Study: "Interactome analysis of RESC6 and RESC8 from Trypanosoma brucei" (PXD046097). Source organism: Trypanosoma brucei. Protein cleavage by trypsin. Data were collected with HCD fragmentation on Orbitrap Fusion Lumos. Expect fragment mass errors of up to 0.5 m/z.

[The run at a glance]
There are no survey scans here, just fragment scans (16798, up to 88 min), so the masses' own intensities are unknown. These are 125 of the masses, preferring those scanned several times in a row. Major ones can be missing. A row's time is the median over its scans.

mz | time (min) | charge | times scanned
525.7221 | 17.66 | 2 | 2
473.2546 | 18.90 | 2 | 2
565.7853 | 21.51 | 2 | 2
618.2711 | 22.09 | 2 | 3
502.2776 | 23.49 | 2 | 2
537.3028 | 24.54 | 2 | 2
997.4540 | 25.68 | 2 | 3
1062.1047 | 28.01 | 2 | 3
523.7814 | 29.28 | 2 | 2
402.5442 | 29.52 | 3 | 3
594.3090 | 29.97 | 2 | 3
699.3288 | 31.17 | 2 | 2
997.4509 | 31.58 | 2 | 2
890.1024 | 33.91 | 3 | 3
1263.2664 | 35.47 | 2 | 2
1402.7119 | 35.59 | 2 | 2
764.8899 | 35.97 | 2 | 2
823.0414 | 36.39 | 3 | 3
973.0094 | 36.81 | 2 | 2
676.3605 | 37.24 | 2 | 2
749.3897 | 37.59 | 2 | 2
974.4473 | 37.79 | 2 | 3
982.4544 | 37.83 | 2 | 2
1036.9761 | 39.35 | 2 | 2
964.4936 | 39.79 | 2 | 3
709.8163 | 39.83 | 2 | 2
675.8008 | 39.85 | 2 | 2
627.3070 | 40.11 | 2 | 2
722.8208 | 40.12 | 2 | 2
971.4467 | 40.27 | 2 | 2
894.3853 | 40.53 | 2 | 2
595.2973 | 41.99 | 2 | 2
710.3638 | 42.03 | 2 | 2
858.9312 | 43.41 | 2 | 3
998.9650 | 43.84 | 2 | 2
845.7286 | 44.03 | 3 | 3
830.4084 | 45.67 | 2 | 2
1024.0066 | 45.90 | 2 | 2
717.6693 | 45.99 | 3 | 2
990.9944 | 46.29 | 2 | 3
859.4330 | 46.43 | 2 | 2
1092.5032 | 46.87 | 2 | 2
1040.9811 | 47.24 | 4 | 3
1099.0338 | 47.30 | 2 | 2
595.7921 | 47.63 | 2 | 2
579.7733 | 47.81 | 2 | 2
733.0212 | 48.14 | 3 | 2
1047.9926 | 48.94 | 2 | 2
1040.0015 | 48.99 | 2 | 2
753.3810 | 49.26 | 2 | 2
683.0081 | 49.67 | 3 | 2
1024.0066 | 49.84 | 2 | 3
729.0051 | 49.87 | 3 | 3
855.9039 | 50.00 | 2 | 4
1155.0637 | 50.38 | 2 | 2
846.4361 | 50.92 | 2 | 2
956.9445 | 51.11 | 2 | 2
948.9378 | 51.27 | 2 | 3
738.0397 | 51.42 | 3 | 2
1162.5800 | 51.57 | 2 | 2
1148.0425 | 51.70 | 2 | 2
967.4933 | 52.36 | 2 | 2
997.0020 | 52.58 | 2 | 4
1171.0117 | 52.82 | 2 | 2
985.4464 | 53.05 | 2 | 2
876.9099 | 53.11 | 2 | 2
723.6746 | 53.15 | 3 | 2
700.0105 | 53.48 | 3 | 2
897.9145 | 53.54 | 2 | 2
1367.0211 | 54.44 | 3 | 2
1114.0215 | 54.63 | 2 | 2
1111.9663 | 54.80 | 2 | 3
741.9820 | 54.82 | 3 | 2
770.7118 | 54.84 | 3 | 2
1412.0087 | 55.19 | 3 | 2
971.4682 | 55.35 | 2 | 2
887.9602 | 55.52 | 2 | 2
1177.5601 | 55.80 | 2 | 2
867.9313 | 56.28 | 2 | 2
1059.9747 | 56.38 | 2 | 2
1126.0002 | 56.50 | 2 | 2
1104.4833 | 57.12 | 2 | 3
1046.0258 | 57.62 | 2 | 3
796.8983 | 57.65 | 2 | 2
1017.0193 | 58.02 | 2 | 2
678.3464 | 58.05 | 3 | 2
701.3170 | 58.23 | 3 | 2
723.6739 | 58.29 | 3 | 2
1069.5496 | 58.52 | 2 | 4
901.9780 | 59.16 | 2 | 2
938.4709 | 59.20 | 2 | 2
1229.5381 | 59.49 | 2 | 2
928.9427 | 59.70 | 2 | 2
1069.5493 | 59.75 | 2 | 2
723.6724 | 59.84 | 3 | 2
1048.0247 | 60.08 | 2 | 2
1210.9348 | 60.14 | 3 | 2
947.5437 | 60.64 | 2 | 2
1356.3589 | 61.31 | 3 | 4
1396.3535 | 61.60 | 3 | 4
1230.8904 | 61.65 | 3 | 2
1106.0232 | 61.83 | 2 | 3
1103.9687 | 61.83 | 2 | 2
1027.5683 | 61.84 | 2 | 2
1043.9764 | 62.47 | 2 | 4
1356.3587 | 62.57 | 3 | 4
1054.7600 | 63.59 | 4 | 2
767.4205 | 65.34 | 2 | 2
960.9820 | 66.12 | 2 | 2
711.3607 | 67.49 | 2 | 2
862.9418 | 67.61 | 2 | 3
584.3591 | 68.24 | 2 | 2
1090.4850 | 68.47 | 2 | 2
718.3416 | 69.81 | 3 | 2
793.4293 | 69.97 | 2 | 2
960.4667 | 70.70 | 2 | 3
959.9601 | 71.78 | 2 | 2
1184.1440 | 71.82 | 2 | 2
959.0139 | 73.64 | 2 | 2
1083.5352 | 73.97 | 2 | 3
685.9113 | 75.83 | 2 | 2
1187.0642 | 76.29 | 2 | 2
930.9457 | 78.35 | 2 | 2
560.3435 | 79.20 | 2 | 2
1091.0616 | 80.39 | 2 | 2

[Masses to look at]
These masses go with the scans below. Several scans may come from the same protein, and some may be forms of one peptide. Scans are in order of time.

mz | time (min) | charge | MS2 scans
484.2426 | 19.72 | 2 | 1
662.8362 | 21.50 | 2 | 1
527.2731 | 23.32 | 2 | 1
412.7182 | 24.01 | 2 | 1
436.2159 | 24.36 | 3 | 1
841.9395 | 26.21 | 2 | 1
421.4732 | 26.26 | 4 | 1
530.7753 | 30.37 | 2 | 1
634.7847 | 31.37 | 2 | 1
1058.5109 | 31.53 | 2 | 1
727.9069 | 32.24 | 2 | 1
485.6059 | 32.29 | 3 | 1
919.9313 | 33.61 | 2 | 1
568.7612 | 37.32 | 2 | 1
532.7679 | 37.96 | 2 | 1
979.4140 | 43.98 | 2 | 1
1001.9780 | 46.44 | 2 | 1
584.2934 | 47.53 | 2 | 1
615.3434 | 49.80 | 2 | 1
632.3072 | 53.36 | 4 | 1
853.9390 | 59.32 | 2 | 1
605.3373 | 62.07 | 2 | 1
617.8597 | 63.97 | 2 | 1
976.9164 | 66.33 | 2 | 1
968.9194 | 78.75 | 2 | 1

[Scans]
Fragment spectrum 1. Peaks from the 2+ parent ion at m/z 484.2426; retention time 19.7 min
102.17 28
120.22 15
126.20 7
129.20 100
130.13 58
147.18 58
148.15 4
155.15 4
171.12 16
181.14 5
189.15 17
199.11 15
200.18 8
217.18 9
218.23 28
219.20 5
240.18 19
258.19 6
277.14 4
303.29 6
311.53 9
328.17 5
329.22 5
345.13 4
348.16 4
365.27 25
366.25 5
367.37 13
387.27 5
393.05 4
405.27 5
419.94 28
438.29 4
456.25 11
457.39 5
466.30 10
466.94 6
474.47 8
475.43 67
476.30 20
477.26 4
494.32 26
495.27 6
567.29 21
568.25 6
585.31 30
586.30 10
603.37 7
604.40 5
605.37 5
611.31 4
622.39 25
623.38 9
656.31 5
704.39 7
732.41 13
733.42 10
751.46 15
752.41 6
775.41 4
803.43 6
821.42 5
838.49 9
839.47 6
Candidate: ESEKEFAK 0.99
Annotated peaks: 129.20: y1-H2O | 475.43: precursor-H2O^2+ | 147.18: y1 | 585.31: b5-H2O | 218.23: y2 | 419.94: y7^2+ | 102.17: a1 | 494.32: y4 | 622.39: y5 | 365.27: y3 | 189.15: a2 | 120.22: imm(F) | 751.46: y6 | 199.11: b2-H2O | 732.41: b6-H2O | 456.25: b4-H2O | 623.38: y5 M+1 | 838.49: y7 | 217.18: b2 | 603.37: b5 | 803.43: b7-H2O | 752.41: y6 M+1 | 839.47: y7 M+1 | 495.27: y4 M+1 | 328.17: b3-H2O | 366.25: y3 M+1 | 348.16: y3-NH3

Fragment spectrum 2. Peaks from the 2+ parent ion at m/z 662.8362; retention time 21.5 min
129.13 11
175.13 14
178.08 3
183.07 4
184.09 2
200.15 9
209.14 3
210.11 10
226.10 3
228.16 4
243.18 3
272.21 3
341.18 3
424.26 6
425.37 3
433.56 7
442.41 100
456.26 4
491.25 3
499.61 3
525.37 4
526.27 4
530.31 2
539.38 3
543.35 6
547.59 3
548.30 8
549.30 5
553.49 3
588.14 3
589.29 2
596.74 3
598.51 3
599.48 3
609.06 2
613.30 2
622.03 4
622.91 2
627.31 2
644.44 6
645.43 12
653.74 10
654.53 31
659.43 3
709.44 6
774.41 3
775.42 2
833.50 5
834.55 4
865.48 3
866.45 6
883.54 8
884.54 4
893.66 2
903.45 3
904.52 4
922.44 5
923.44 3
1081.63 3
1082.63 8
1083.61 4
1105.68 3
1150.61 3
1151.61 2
Candidate: QVVDPNEPRDR 0.99
Annotated peaks: 442.41: b4 | 175.13: y1 | 210.11: b2-H2O | 653.74: precursor-H2O^2+ | 200.15: a2 | 883.54: y7 | 866.45: y7-NH3 | 424.26: b4-H2O | 543.35: y4 | 525.37: y4-H2O | 884.54: y7 M+1 | 228.16: b2 | 272.21: y2-H2O | 865.48: y7-H2O | 1150.61: b10 | 539.38: b5 | 1151.61: b10 M+1

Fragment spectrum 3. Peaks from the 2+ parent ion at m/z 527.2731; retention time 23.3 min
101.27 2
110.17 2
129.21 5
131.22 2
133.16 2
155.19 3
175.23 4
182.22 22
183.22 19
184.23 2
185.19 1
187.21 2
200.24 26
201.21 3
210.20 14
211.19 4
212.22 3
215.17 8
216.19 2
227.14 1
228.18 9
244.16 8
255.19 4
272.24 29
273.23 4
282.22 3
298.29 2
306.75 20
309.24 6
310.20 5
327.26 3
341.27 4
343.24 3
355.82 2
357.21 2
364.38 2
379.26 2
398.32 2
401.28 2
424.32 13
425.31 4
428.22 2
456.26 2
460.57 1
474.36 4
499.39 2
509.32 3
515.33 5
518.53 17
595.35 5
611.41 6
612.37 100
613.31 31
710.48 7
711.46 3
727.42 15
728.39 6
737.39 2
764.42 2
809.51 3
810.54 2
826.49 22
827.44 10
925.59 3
Against scan 2, the neutral mass is about 271.13 Da lighter. Recurring here: scan 2's b2 and y1. Shifted by that mass: that scan's y4 to 272.24 (y2 here), y7 to 612.37 (y5 here).
Candidate: QVVDPNEPR 0.99
Annotated peaks: 612.37: y5 | 613.31: y5 M+1 | 272.24: y2 | 200.24: a2 | 826.49: y7 | 306.75: y5^2+ | 518.53: precursor-H2O^2+ | 727.42: y6 | 210.20: b2-H2O | 424.32: b4-H2O | 827.44: y7 M+1 | 228.18: b2 | 728.39: y6 M+1 | 309.24: b3-H2O | 515.33: y4 | 595.35: y5-NH3 | 175.23: y1 | 255.19: y2-NH3 | 809.51: y7-NH3 | 327.26: b3 | 925.59: y8 | 764.42: b7-H2O | 401.28: y3 | 101.27: a1 | 364.38: y6^2+ | 810.54: y7-NH3 M+1

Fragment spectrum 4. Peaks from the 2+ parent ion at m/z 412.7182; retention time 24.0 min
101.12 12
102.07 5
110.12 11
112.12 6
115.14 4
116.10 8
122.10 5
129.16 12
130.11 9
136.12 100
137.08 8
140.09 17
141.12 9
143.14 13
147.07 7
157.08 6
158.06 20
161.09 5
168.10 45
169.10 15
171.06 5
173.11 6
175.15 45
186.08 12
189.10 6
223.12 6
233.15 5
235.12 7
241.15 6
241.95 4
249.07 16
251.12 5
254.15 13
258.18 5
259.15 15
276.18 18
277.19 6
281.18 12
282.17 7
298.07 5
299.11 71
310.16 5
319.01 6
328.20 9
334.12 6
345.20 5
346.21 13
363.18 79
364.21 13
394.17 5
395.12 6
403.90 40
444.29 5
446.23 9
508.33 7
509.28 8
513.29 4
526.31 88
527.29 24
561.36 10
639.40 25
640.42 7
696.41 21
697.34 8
Candidate: QGIYSTR 0.99
Annotated peaks: 136.12: imm(Y) | 526.31: y4 | 363.18: y3 | 299.11: b3 | 168.10: b2-H2O | 175.15: y1 | 403.90: precursor-H2O^2+ | 639.40: y5 | 527.29: y4 M+1 | 696.41: y6 | 158.06: a2 or y1-NH3 | 276.18: y2 | 259.15: y2-NH3 | 364.21: y3 M+1 | 346.21: y3-NH3 | 186.08: b2 | 281.18: b3-H2O | 101.12: a1 | 509.28: y4-NH3 | 697.34: y6 M+1 | 508.33: y4-H2O | 640.42: y5 M+1 | 157.08: y1-H2O | 345.20: y3-H2O | 444.29: b4-H2O | 258.18: y2-H2O

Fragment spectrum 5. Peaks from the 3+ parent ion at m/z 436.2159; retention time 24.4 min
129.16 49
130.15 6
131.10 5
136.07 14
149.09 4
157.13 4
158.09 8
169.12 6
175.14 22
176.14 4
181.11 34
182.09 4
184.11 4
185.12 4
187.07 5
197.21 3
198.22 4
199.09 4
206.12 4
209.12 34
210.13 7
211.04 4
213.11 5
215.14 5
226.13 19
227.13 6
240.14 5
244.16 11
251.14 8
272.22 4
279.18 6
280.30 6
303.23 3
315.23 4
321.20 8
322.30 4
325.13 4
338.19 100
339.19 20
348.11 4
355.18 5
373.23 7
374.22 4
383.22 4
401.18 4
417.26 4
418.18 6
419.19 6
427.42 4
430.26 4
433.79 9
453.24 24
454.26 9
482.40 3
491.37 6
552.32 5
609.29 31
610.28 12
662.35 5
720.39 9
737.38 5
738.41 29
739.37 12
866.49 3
Candidate: EPVDKEGVDYR 0.99
Annotated peaks: 338.19: y2 | 209.12: b2-H2O | 609.29: y5 | 738.41: y6 | 453.24: y3 | 175.14: y1 | 136.07: imm(Y) | 610.28: y5 M+1 | 739.37: y6 M+1 | 720.39: y6-H2O | 433.79: y7^2+ | 454.26: y3 M+1 | 158.09: y1-NH3 | 321.20: y2-NH3 | 491.37: y8^2+ | 737.38: b7-H2O | 552.32: y4 | 157.13: y1-H2O | 866.49: y7

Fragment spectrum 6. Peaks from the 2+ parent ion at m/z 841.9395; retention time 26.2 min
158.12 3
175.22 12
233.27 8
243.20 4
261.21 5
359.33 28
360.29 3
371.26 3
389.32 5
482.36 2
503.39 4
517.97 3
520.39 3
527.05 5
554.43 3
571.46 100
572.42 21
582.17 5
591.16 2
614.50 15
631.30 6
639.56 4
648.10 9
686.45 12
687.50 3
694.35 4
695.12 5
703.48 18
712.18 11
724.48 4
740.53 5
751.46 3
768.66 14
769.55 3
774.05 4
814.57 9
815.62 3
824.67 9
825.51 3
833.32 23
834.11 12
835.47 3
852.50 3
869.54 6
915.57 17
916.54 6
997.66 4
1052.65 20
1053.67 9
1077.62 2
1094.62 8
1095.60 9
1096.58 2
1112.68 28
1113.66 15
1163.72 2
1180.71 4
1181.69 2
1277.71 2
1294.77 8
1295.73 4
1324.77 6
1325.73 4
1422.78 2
Candidate: FLQNQHTKDPDAIR 0.99
Annotated peaks: 571.46: y5 | 1112.68: b9 | 359.33: y3 | 833.32: precursor-H2O^2+ | 572.42: y5 M+1 | 1052.65: y9 | 915.57: y8 | 1113.66: b9 M+1 | 614.50: b5-NH3 | 768.66: y13^2+ or b6 | 175.22: y1 | 686.45: y6 | 712.18: y12^2+ | 648.10: y11^2+ | 1053.67: y9 M+1 | 1095.60: b9-NH3 | 814.57: y7 | 233.27: a2 | 1094.62: b9-H2O | 1294.77: y11 | 631.30: b5 | 1324.77: b11 | 916.54: y8 M+1 | 869.54: b7 | 389.32: b3 | 740.53: a6 | 527.05: y9^2+ | 261.21: b2 | 1180.71: y10 | 997.66: b8 | 1295.73: y11 M+1 | 243.20: b2-H2O | 1325.73: b11 M+1 | 503.39: b4 | 852.50: b7-NH3 | 360.29: y3 M+1 | 815.62: y7 M+1 | 687.50: y6 M+1 | 751.46: b6-NH3 | 158.12: y1-NH3 | 371.26: b3-H2O | 554.43: y5-NH3 | 1096.58: b9-NH3 M+1 | 1277.71: y11-NH3 | 1422.78: y12 | 1163.72: y10-NH3

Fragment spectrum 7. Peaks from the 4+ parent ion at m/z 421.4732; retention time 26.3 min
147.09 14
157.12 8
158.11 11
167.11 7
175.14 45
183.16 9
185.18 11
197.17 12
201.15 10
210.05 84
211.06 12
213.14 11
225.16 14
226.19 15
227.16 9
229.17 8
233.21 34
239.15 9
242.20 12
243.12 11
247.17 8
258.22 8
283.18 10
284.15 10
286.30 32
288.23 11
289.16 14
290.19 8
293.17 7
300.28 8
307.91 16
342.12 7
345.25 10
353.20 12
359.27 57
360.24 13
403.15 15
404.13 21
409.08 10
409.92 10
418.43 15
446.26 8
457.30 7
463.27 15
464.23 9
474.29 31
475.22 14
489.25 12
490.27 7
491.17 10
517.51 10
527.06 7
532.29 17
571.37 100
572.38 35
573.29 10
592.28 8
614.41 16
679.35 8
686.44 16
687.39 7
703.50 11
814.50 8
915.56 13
Same neutral mass as scan 6, in a different charge state and at about the same time. The peaks in common include that scan's y1, y3, y5, y6, y7, y8 and y9^2+.
Candidate: FLQNQHTKDPDAIR 0.99
Annotated peaks: 571.37: y5 | 359.27: y3 | 175.14: y1 | 572.38: y5 M+1 | 233.21: a2 | 286.30: y5^2+ | 474.29: y4 | 686.44: y6 | 360.24: y3 M+1 | 915.56: y8 | 288.23: y2 | 158.11: y1-NH3 | 814.50: y7 | 157.12: y1-H2O | 687.39: y6 M+1 | 527.06: y9^2+ | 457.30: y4-NH3

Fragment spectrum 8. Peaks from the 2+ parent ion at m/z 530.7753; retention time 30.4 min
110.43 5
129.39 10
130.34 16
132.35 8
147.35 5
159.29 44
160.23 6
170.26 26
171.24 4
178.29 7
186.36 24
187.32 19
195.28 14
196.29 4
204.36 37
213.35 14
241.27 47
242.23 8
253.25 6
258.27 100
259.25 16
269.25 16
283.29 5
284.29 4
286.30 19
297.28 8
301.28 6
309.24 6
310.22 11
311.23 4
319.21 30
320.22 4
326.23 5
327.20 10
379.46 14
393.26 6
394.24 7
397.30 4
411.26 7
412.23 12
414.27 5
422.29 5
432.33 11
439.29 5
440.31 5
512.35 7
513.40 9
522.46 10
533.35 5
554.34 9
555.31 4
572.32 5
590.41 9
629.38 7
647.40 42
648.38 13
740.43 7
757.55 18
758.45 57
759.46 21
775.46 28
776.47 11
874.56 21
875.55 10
Candidate: WVQGGTIDGK 0.99
Annotated peaks: 258.27: a2 | 758.45: y8-NH3 | 647.40: y7 | 204.36: y2 | 319.21: y3 | 775.46: y8 | 874.56: y9 | 759.46: y8-NH3 M+1 | 286.30: b2 | 269.25: b2-NH3 | 379.46: y8-H2O^2+ | 648.38: y7 M+1 | 776.47: y8 M+1 | 432.33: y4 | 875.55: y9 M+1 | 590.41: y6 | 301.28: y3-H2O | 572.32: y6-H2O | 533.35: y5 | 397.30: b3-NH3

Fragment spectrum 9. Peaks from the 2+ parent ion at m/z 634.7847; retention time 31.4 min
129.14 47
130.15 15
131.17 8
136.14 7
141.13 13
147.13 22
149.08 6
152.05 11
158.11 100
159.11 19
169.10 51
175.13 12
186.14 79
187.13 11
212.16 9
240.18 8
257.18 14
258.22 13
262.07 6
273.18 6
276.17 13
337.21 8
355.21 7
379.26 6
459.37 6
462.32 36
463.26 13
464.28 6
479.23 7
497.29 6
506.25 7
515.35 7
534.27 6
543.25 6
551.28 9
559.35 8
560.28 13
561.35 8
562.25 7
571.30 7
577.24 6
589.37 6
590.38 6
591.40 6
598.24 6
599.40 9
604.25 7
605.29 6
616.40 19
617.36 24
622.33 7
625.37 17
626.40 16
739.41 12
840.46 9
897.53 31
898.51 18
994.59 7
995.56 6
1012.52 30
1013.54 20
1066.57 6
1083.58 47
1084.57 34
Candidate: GQADGTNYWEK 0.99
Annotated peaks: 158.11: a2 | 186.14: b2 | 169.10: b2-NH3 | 1083.58: y9 | 129.14: y1-H2O | 462.32: y3 | 1084.57: y9 M+1 | 897.53: y7 | 1012.52: y8 | 147.13: y1 | 1013.54: y8 M+1 | 159.11: imm(W) | 898.51: y7 M+1 | 625.37: y4 | 257.18: b3 | 463.26: y3 M+1 | 276.17: y2 | 739.41: y5 | 840.46: y6 | 240.18: b3-NH3 | 136.14: imm(Y) | 994.59: y8-H2O | 355.21: b4-NH3 | 1066.57: y9-NH3

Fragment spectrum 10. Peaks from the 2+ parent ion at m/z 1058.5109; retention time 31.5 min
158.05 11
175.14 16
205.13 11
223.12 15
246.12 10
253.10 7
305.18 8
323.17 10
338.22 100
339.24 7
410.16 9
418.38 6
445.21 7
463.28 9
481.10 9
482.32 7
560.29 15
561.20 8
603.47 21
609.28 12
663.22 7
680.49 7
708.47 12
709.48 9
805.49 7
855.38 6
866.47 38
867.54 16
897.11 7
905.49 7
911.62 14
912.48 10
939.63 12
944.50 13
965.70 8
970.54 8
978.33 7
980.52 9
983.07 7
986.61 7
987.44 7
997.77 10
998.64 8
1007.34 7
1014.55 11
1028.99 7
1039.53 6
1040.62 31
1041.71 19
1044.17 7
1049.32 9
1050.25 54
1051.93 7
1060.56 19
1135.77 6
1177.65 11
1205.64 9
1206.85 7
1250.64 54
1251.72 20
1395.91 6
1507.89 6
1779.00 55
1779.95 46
Compared with scan 5, the neutral mass is about 809.38 Da heavier. Shared peaks include that scan's y1, y2, y5 and y7.
Candidate: YNNYVREPVDKEGVDYR 0.90
Annotated peaks: 338.22: y2 | 1779.00: b15 | 1250.64: b10 | 1779.95: b15 M+1 | 866.47: y7 | 1251.72: b10 M+1 | 175.14: y1 | 867.54: y7 M+1 | 939.63: b7 | 609.28: y5 | 158.05: y1-NH3 | 1177.65: y10 | 1049.32: precursor-H2O^2+ | 1135.77: b9 | 1507.89: b12

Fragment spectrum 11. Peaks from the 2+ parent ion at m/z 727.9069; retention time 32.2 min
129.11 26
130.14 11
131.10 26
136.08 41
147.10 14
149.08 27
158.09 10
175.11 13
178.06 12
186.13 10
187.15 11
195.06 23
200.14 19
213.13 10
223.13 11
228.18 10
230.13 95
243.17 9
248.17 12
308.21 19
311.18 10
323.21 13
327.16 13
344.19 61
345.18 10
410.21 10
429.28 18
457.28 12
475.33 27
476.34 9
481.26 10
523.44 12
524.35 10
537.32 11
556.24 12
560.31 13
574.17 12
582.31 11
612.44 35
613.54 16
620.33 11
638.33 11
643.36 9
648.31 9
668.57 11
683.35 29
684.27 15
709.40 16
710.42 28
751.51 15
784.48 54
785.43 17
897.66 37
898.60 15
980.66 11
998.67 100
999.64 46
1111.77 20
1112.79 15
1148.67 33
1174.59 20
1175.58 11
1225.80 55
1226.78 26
Candidate: TQNITITAHGGLTK 0.99
Annotated peaks: 998.67: y10 | 230.13: b2 | 344.19: b3 | 1225.80: y12 | 784.48: y8 | 999.64: y10 M+1 | 897.66: y9 | 612.44: y6 | 683.35: y7 | 475.33: y5 | 1226.78: y12 M+1 | 129.11: y1-H2O | 1111.77: y11 | 429.28: a4 | 785.43: y8 M+1 | 684.27: y7 M+1 | 898.60: y9 M+1 | 1112.79: y11 M+1 | 147.10: y1 | 327.16: b3-NH3 | 248.17: y2 | 457.28: b4 | 980.66: b9 or y10-H2O | 213.13: b2-NH3 | 643.36: a6 | 476.34: y5 M+1

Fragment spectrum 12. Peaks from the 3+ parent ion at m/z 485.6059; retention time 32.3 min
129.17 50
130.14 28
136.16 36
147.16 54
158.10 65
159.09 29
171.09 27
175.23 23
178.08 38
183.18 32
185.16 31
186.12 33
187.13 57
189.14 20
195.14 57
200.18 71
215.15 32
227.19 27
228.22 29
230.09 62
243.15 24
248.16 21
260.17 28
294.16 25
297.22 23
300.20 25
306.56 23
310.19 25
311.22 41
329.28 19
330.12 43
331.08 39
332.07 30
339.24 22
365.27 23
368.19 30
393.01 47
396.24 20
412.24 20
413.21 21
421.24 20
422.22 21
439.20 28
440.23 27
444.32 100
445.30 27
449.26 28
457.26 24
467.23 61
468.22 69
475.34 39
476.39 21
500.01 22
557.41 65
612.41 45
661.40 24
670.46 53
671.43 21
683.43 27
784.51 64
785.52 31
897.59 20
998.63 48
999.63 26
Same neutral mass as scan 11, in a different charge state and at about the same time. Recurring here: scan 11's y1, y2, y5, y6, y7, y8, y9 and y10.
Candidate: TQNITITAHGGLTK 0.99
Annotated peaks: 784.51: y8 | 230.09: b2 | 147.16: y1 | 129.17: y1-H2O | 998.63: y10 | 393.01: y8^2+ | 612.41: y6 | 475.34: y5 | 785.52: y8 M+1 | 449.26: y9^2+ | 439.20: b4-H2O | 683.43: y7 | 999.63: y10 M+1 | 300.20: y9^3+ | 457.26: b4 | 500.01: y10^2+ | 422.22: b8^2+ | 248.16: y2 | 897.59: y9

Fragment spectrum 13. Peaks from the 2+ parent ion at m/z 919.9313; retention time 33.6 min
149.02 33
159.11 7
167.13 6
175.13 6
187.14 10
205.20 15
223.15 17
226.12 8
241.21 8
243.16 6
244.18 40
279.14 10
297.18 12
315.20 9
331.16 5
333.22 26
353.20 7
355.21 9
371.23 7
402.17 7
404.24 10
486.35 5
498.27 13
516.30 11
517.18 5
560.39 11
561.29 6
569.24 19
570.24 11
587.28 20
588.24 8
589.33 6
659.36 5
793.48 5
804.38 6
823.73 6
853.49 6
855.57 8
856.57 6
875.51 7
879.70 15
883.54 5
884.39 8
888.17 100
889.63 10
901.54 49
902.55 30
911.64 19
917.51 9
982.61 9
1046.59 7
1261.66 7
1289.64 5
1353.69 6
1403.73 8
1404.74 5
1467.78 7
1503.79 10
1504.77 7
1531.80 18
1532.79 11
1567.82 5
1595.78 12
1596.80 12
Candidate: REM[Oxidation]QGWIESGYNQPK 0.99
Annotated peaks: 244.18: y2 | 1595.78: b13 | 1596.80: b13 M+1 | 355.21: y3-NH3 | 917.51: b7 | 226.12: y2-H2O | 1046.59: b8 | 1467.78: b12 | 1261.66: y11-NH3 | 159.11: imm(W) | 1353.69: b11 | 804.38: b6 | 486.35: y4 | 1567.82: a13 | 793.48: y7

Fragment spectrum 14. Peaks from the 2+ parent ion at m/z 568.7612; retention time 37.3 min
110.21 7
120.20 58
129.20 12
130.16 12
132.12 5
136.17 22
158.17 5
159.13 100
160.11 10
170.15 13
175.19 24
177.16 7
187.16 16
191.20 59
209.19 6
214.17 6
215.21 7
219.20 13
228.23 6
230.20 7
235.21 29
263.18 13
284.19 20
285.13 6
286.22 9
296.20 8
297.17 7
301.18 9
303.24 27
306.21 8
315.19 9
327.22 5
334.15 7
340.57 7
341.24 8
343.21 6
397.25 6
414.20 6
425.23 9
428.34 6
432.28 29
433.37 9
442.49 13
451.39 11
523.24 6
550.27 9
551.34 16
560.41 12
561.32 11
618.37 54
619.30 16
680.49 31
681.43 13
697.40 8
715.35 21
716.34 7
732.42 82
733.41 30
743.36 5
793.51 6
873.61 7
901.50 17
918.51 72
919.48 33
Candidate: AFWNGEEQR 0.99
Annotated peaks: 159.13: imm(W) | 732.42: y6 | 918.51: y7 | 191.20: a2 | 120.20: imm(F) | 618.37: y5 | 919.48: y7 M+1 | 733.41: y6 M+1 | 432.28: y3 | 303.24: y2 | 175.19: y1 | 715.35: y6-NH3 | 901.50: y7-NH3 | 619.30: y5 M+1 | 219.20: b2 | 561.32: y4 | 433.37: y3 M+1 | 286.22: y2-NH3 | 716.34: y6-NH3 M+1 | 414.20: y3-H2O | 158.17: y1-NH3

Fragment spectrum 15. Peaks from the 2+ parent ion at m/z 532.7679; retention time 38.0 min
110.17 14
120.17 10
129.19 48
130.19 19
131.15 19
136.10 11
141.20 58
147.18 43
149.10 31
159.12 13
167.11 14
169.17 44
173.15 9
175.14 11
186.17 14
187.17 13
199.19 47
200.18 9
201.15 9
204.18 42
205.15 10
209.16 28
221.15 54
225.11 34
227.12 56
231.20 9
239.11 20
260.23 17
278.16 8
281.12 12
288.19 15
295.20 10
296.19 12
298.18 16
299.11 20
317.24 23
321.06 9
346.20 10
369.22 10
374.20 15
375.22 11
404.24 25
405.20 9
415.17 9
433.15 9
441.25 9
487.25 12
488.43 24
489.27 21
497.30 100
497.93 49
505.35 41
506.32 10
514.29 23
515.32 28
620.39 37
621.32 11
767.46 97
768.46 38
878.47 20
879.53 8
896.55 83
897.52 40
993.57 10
Candidate: APEFDTSLGK 0.99
Annotated peaks: 497.30: y9^2+ | 767.46: y7 | 896.55: y8 | 141.20: a2 | 129.19: y1-H2O | 169.17: b2 | 147.18: y1 | 204.18: y2 | 505.35: y5 | 897.52: y8 M+1 | 768.46: y7 M+1 | 620.39: y6 | 404.24: y4 | 317.24: y3 | 878.47: y8-H2O | 298.18: b3 | 186.17: y2-H2O | 621.32: y6 M+1 | 993.57: y9 | 120.17: imm(F) | 506.32: y5 M+1 | 405.20: y4 M+1 | 879.53: y8-H2O M+1

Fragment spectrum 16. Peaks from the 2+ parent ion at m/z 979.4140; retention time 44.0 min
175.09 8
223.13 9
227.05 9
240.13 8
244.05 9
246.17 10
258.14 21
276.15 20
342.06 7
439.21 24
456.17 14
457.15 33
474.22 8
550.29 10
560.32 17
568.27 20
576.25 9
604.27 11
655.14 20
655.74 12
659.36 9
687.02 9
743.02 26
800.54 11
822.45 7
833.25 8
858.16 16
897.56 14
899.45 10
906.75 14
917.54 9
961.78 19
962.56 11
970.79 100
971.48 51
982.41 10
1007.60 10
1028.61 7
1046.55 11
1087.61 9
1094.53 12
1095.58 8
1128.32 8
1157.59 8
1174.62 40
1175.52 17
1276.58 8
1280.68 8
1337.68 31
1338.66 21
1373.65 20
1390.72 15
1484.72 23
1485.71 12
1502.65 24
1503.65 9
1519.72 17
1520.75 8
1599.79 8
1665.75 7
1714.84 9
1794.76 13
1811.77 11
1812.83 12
Candidate: QDDDFYSTRFDEYEK 0.99
Annotated peaks: 970.79: precursor-H2O^2+ | 1174.62: y9 | 457.15: b4-NH3 | 1337.68: y10 | 743.02: y11^2+ | 1502.65: b12-NH3 | 439.21: y3 | 1484.72: y11 | 258.14: y2-H2O | 1338.66: y10 M+1 | 276.15: y2 | 568.27: y4 | 1373.65: b11-NH3 | 1175.52: y9 M+1 | 1519.72: b12 | 858.16: y13^2+ | 1390.72: b11 | 456.17: b4-H2O | 1794.76: b14-NH3 | 1812.83: b14 M+1 | 1485.71: y11 M+1 | 800.54: y12^2+ | 604.27: b5-NH3 | 1811.77: b14 | 550.29: y4-H2O | 1087.61: y8 | 1714.84: y13 | 244.05: b2 | 1503.65: b12-NH3 M+1 | 227.05: b2-NH3 | 474.22: b4 | 1157.59: y9-NH3 | 1599.79: y12 | 1520.75: b12 M+1 | 1128.32: b9 | 1665.75: b13-NH3 | 342.06: b3-NH3

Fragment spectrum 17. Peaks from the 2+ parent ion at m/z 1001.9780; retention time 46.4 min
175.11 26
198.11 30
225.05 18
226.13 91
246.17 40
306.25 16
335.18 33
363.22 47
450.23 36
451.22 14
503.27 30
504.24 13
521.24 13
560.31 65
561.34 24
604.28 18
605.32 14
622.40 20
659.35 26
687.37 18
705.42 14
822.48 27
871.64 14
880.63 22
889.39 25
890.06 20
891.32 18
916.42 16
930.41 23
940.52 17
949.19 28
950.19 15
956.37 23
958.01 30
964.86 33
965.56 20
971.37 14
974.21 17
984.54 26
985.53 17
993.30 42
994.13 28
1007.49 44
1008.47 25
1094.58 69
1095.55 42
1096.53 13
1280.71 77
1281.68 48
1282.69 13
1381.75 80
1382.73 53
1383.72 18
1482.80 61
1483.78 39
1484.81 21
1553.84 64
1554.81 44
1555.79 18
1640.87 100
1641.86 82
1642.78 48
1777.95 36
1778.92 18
Candidate: unknown

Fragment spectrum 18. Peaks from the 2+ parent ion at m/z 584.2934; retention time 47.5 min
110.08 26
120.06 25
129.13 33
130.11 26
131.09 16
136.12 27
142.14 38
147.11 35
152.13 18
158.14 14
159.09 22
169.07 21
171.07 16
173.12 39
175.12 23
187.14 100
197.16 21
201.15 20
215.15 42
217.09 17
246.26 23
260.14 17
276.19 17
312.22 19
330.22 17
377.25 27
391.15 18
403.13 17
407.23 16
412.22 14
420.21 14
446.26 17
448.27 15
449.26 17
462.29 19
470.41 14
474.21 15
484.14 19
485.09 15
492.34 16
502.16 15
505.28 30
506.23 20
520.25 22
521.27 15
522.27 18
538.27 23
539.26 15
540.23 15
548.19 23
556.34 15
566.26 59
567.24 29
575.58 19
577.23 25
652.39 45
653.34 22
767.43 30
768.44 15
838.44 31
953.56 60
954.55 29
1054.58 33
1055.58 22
Candidate: LTDADFGAMVK 0.99
Annotated peaks: 187.14: a2 | 953.56: y9 | 652.39: y6 | 215.15: b2 | 147.11: y1 | 129.13: y1-H2O | 1054.58: y10 | 838.44: y8 | 505.28: y5 | 767.43: y7 | 954.55: y9 M+1 | 377.25: y3 | 120.06: imm(F) | 246.26: y2 | 1055.58: y10 M+1 | 653.34: y6 M+1 | 197.16: b2-H2O | 575.58: precursor-H2O^2+ | 312.22: b3-H2O | 330.22: b3 | 768.44: y7 M+1 | 448.27: y4

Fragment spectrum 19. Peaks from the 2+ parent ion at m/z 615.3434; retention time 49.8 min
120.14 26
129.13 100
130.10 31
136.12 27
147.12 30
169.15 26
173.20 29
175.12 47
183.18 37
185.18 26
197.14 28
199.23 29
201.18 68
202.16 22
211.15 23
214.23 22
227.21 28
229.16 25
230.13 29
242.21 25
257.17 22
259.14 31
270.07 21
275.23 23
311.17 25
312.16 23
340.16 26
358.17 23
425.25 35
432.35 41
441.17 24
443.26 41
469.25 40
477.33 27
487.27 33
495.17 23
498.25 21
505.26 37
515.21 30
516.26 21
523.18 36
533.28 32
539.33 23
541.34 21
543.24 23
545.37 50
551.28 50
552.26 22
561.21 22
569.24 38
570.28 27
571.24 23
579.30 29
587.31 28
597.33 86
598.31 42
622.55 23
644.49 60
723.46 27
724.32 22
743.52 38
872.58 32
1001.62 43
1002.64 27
Candidate: EVEEVVLSAVR 0.99
Annotated peaks: 201.18: a2 | 644.49: y6 | 545.37: y5 | 175.12: y1 | 1001.62: y9 | 432.35: y4 | 469.25: b4-H2O | 743.52: y7 | 487.27: b4 | 872.58: y8 | 1002.64: y9 M+1 | 340.16: b3-H2O | 229.16: b2 | 358.17: b3 | 211.15: b2-H2O | 257.17: y2-NH3

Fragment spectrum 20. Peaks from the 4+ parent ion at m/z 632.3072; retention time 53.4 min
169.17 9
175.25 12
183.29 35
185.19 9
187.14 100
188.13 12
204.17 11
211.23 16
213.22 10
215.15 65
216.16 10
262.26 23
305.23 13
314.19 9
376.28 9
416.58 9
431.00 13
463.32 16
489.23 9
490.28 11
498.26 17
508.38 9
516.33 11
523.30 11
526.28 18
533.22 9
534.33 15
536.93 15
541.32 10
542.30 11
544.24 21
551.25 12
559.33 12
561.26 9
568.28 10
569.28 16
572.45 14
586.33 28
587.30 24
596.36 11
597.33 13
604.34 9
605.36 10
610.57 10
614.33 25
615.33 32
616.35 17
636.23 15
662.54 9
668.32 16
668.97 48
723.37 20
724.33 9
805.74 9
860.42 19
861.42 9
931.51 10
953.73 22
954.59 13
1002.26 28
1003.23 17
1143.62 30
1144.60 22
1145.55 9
Candidate: DVVPLPPFEDHHPDFSYASATGK 0.99
Annotated peaks: 187.14: a2 | 215.15: b2 | 1143.62: y11 | 1002.26: y18^2+ | 953.73: y17^2+ | 1144.60: y11 M+1 | 463.32: y5 | 534.33: y6 | 636.23: y17^3+ | 572.45: y11^2+ | 305.23: y3 | 204.17: y2 | 516.33: y6-H2O | 931.51: y9 | 314.19: b3 | 376.28: y4

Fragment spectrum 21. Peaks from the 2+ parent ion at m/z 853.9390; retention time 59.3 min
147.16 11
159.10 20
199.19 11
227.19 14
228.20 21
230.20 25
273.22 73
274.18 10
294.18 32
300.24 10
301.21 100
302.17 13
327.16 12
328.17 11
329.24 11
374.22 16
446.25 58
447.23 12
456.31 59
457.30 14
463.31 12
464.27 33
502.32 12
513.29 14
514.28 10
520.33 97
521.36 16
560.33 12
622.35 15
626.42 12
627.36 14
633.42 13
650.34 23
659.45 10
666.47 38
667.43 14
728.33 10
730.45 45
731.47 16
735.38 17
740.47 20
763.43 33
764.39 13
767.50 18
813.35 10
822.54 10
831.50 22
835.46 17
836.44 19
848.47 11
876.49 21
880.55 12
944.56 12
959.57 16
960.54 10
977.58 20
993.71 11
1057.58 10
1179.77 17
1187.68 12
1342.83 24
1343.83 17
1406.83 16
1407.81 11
Candidate: HYYWLLTPLPEM[Oxidation]K 0.99
Annotated peaks: 301.21: b2 | 520.33: y4 | 273.22: a2 | 446.25: b3-H2O | 730.45: y6 | 763.43: b5 | 464.27: b3 | 294.18: y2 | 650.34: b4 | 831.50: y7 | 876.49: b6 | 159.10: imm(W) | 977.58: b7 | 735.38: a5 | 731.47: y6 M+1 | 1406.83: y11 | 521.36: y4 M+1 | 959.57: b7-H2O | 622.35: a4 | 764.39: b5 M+1 | 633.42: y5 | 502.32: y4-H2O | 944.56: y8 | 1187.68: b9 | 447.23: b3-H2O M+1 | 1407.81: y11 M+1 | 147.16: y1 | 848.47: a6 | 1057.58: y9 | 960.54: b7-H2O M+1

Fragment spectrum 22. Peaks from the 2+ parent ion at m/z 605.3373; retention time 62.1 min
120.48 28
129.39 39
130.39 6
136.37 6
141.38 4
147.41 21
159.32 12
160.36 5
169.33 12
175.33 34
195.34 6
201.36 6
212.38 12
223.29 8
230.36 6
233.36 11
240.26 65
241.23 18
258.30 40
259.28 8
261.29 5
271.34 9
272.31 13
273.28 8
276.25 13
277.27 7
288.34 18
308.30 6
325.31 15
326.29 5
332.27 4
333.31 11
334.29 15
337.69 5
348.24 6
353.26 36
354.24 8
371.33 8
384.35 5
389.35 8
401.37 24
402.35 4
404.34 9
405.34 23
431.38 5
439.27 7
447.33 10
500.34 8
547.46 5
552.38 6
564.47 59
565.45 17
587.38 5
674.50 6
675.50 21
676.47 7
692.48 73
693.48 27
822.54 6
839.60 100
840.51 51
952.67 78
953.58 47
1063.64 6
Candidate: EQLFQYLIR 0.99
Annotated peaks: 839.60: y6 | 952.67: y7 | 692.48: y5 | 240.26: b2-H2O | 564.47: y4 | 840.51: y6 M+1 | 953.58: y7 M+1 | 258.30: b2 | 353.26: b3-H2O | 175.33: y1 | 693.48: y5 M+1 | 401.37: y3 | 675.50: y5-NH3 | 288.34: y2 | 565.45: y4 M+1 | 271.34: y2-NH3 | 500.34: b4-H2O | 371.33: b3 | 676.47: y5-NH3 M+1 | 230.36: a2 | 674.50: y5-H2O | 822.54: y6-NH3 | 1063.64: y8-NH3 | 384.35: y3-NH3 | 547.46: y4-NH3 | 402.35: y3 M+1

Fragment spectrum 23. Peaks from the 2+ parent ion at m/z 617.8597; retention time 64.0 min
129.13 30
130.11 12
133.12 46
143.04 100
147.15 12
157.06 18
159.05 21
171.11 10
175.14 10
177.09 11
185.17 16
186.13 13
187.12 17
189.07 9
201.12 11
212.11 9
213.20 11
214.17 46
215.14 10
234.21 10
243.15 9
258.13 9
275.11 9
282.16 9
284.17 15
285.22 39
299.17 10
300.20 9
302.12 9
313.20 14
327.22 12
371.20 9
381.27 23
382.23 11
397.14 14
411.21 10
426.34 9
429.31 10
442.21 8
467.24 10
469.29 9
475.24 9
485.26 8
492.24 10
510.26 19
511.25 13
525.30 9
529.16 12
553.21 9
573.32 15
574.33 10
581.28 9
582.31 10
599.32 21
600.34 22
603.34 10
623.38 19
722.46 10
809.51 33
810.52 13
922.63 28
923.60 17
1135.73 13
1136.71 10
Candidate: VGGVLSVLEFSK 0.99
Annotated peaks: 214.17: b3 | 285.22: a4 | 809.51: y7 | 129.13: a2 | 922.63: y8 | 381.27: y3 | 623.38: y5 | 510.26: y4 | 157.06: b2 | 923.60: y8 M+1 | 313.20: b4 | 1135.73: y11 | 810.52: y7 M+1 | 147.15: y1 | 1136.71: y11 M+1 | 234.21: y2 | 722.46: y6 | 426.34: b5

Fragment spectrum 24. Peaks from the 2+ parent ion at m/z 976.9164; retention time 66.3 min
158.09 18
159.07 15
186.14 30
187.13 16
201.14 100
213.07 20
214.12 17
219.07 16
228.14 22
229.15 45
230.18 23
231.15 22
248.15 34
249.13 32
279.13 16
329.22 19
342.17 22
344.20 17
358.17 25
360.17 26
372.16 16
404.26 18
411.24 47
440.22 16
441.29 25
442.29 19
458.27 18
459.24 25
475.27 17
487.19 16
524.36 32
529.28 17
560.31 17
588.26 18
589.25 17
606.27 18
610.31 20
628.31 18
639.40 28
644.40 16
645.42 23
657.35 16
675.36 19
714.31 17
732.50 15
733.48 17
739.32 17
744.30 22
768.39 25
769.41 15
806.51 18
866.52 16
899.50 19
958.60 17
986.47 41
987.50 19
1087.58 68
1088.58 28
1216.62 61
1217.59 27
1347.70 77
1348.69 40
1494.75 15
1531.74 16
Candidate: DIETM[Oxidation]METSMEDLYTK 0.99
Annotated peaks: 201.14: a2 | 1347.70: y11 | 1087.58: y9 | 1216.62: y10 | 411.24: y3 | 229.15: b2 | 986.47: y8 | 1348.69: y11 M+1 | 248.15: y2 | 524.36: y4 | 639.40: y5 | 1088.58: y9 M+1 | 1217.59: y10 M+1 | 459.24: b4 | 358.17: b3 | 768.39: y6 | 441.29: b4-H2O | 899.50: y7 | 987.50: y8 M+1 | 588.26: b5-H2O | 606.27: b5 | 769.41: y6 M+1 | 1494.75: y12

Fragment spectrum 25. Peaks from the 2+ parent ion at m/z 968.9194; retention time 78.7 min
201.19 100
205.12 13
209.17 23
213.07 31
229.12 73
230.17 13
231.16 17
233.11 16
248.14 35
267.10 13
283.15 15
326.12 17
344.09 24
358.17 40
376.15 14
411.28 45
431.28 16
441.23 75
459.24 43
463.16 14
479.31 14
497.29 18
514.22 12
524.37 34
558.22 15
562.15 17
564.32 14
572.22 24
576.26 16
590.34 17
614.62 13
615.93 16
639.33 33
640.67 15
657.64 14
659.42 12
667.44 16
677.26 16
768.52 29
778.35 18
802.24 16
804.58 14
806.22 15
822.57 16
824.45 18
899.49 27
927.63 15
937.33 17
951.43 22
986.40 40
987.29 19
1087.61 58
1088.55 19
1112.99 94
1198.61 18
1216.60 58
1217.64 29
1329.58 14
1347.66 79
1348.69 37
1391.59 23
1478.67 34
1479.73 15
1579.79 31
Against scan 24, this peptide measures about 15.99 Da lighter. Shared peaks include scan 24's y4, y5, y6, y7, y8, y9, y10 and y11. Moved by the same mass: scan 24's b5 to 590.34, y12 to 1478.67.
Candidate: DIETMMETSMEDLYTK 0.99
Annotated peaks: 201.19: a2 | 1347.66: y11 | 441.23: b4-H2O | 229.12: b2 | 1216.60: y10 | 1087.61: y9 | 411.28: y3 | 459.24: b4 | 358.17: b3 | 986.40: y8 | 1348.69: y11 M+1 | 248.14: y2 | 524.37: y4 | 1478.67: y12 | 639.33: y5 | 1579.79: y13 | 1217.64: y10 M+1 | 768.52: y6 | 899.49: y7 | 572.22: b5-H2O | 951.43: b8 | 987.29: y8 M+1 | 1088.55: y9 M+1 | 1198.61: y10-H2O | 231.16: y2-NH3 | 590.34: b5 | 431.28: a4 | 1479.73: y12 M+1 | 1329.58: y11-H2O

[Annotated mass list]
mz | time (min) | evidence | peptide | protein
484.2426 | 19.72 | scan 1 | ESEKEFAK | Complex 1 LYR protein domain-containing protein (Q388C0)
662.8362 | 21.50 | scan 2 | QVVDPNEPRDR | Complex 1 LYR protein domain-containing protein (Q388C0)
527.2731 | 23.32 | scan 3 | QVVDPNEPR | Complex 1 LYR protein domain-containing protein (Q388C0)
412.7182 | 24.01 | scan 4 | QGIYSTR | Complex 1 LYR protein domain-containing protein (Q388C0)
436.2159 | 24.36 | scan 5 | EPVDKEGVDYR | Complex 1 LYR protein domain-containing protein (Q388C0)
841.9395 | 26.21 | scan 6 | FLQNQHTKDPDAIR | Complex 1 LYR protein domain-containing protein (Q388C0)
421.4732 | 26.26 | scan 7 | FLQNQHTKDPDAIR | Complex 1 LYR protein domain-containing protein (Q388C0)
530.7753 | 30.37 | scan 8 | WVQGGTIDGK | Complex 1 LYR protein domain-containing protein (Q388C0)
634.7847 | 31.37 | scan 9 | GQADGTNYWEK | Complex 1 LYR protein domain-containing protein (Q388C0)
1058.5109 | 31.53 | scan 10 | YNNYVREPVDKEGVDYR | Complex 1 LYR protein domain-containing protein (Q388C0)
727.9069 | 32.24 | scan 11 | TQNITITAHGGLTK | Tb06.4F7.750
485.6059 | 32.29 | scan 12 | TQNITITAHGGLTK | Tb06.4F7.750
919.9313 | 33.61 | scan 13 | REM[Oxidation]QGWIESGYNQPK | Complex 1 LYR protein domain-containing protein (Q388C0)
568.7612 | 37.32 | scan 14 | AFWNGEEQR | Complex 1 LYR protein domain-containing protein (Q388C0)
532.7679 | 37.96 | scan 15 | APEFDTSLGK | Complex 1 LYR protein domain-containing protein (Q388C0)
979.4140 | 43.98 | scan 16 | QDDDFYSTRFDEYEK | Complex 1 LYR protein domain-containing protein (Q388C0)
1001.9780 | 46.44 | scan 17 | not assigned | -
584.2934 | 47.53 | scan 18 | LTDADFGAMVK | Kinetoplast polyadenylation/uridylation factor 2 (Q381Z9)
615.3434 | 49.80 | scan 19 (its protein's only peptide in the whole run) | EVEEVVLSAVR | Uncharacterized protein (Q38EN9) (rests on one peptide)
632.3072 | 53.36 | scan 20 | DVVPLPPFEDHHPDFSYASATGK | Complex 1 LYR protein domain-containing protein (Q388C0)
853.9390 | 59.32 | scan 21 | HYYWLLTPLPEM[Oxidation]K | Complex 1 LYR protein domain-containing protein (Q388C0)
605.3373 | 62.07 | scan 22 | EQLFQYLIR | Complex 1 LYR protein domain-containing protein (Q388C0)
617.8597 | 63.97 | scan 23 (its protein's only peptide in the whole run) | VGGVLSVLEFSK | 2-methoxy-6-polyprenyl-1,4-benzoquinol methylase, mitochondrial (Q383M8) (rests on one peptide)
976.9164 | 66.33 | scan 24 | DIETM[Oxidation]METSMEDLYTK | Complex 1 LYR protein domain-containing protein (Q388C0)
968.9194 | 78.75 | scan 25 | DIETMMETSMEDLYTK | Complex 1 LYR protein domain-containing protein (Q388C0)

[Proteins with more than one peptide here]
- Scans 1, 2, 3, 4, 5, 6, 7, 8, 9, 10, 13, 14, 15, 16, 20, 21, 22, 24 and 25: 17 peptides of Complex 1 LYR protein domain-containing protein (Tb10.61.1790, Q388C0). These scans cover residues 66-72, 93-103, 109-118, 134-173, 210-222, 229-242, 293-301, 316-323, 342-352, 373-387, 403-418, 421-429, 447-461 and 585-594 of its 713 residues.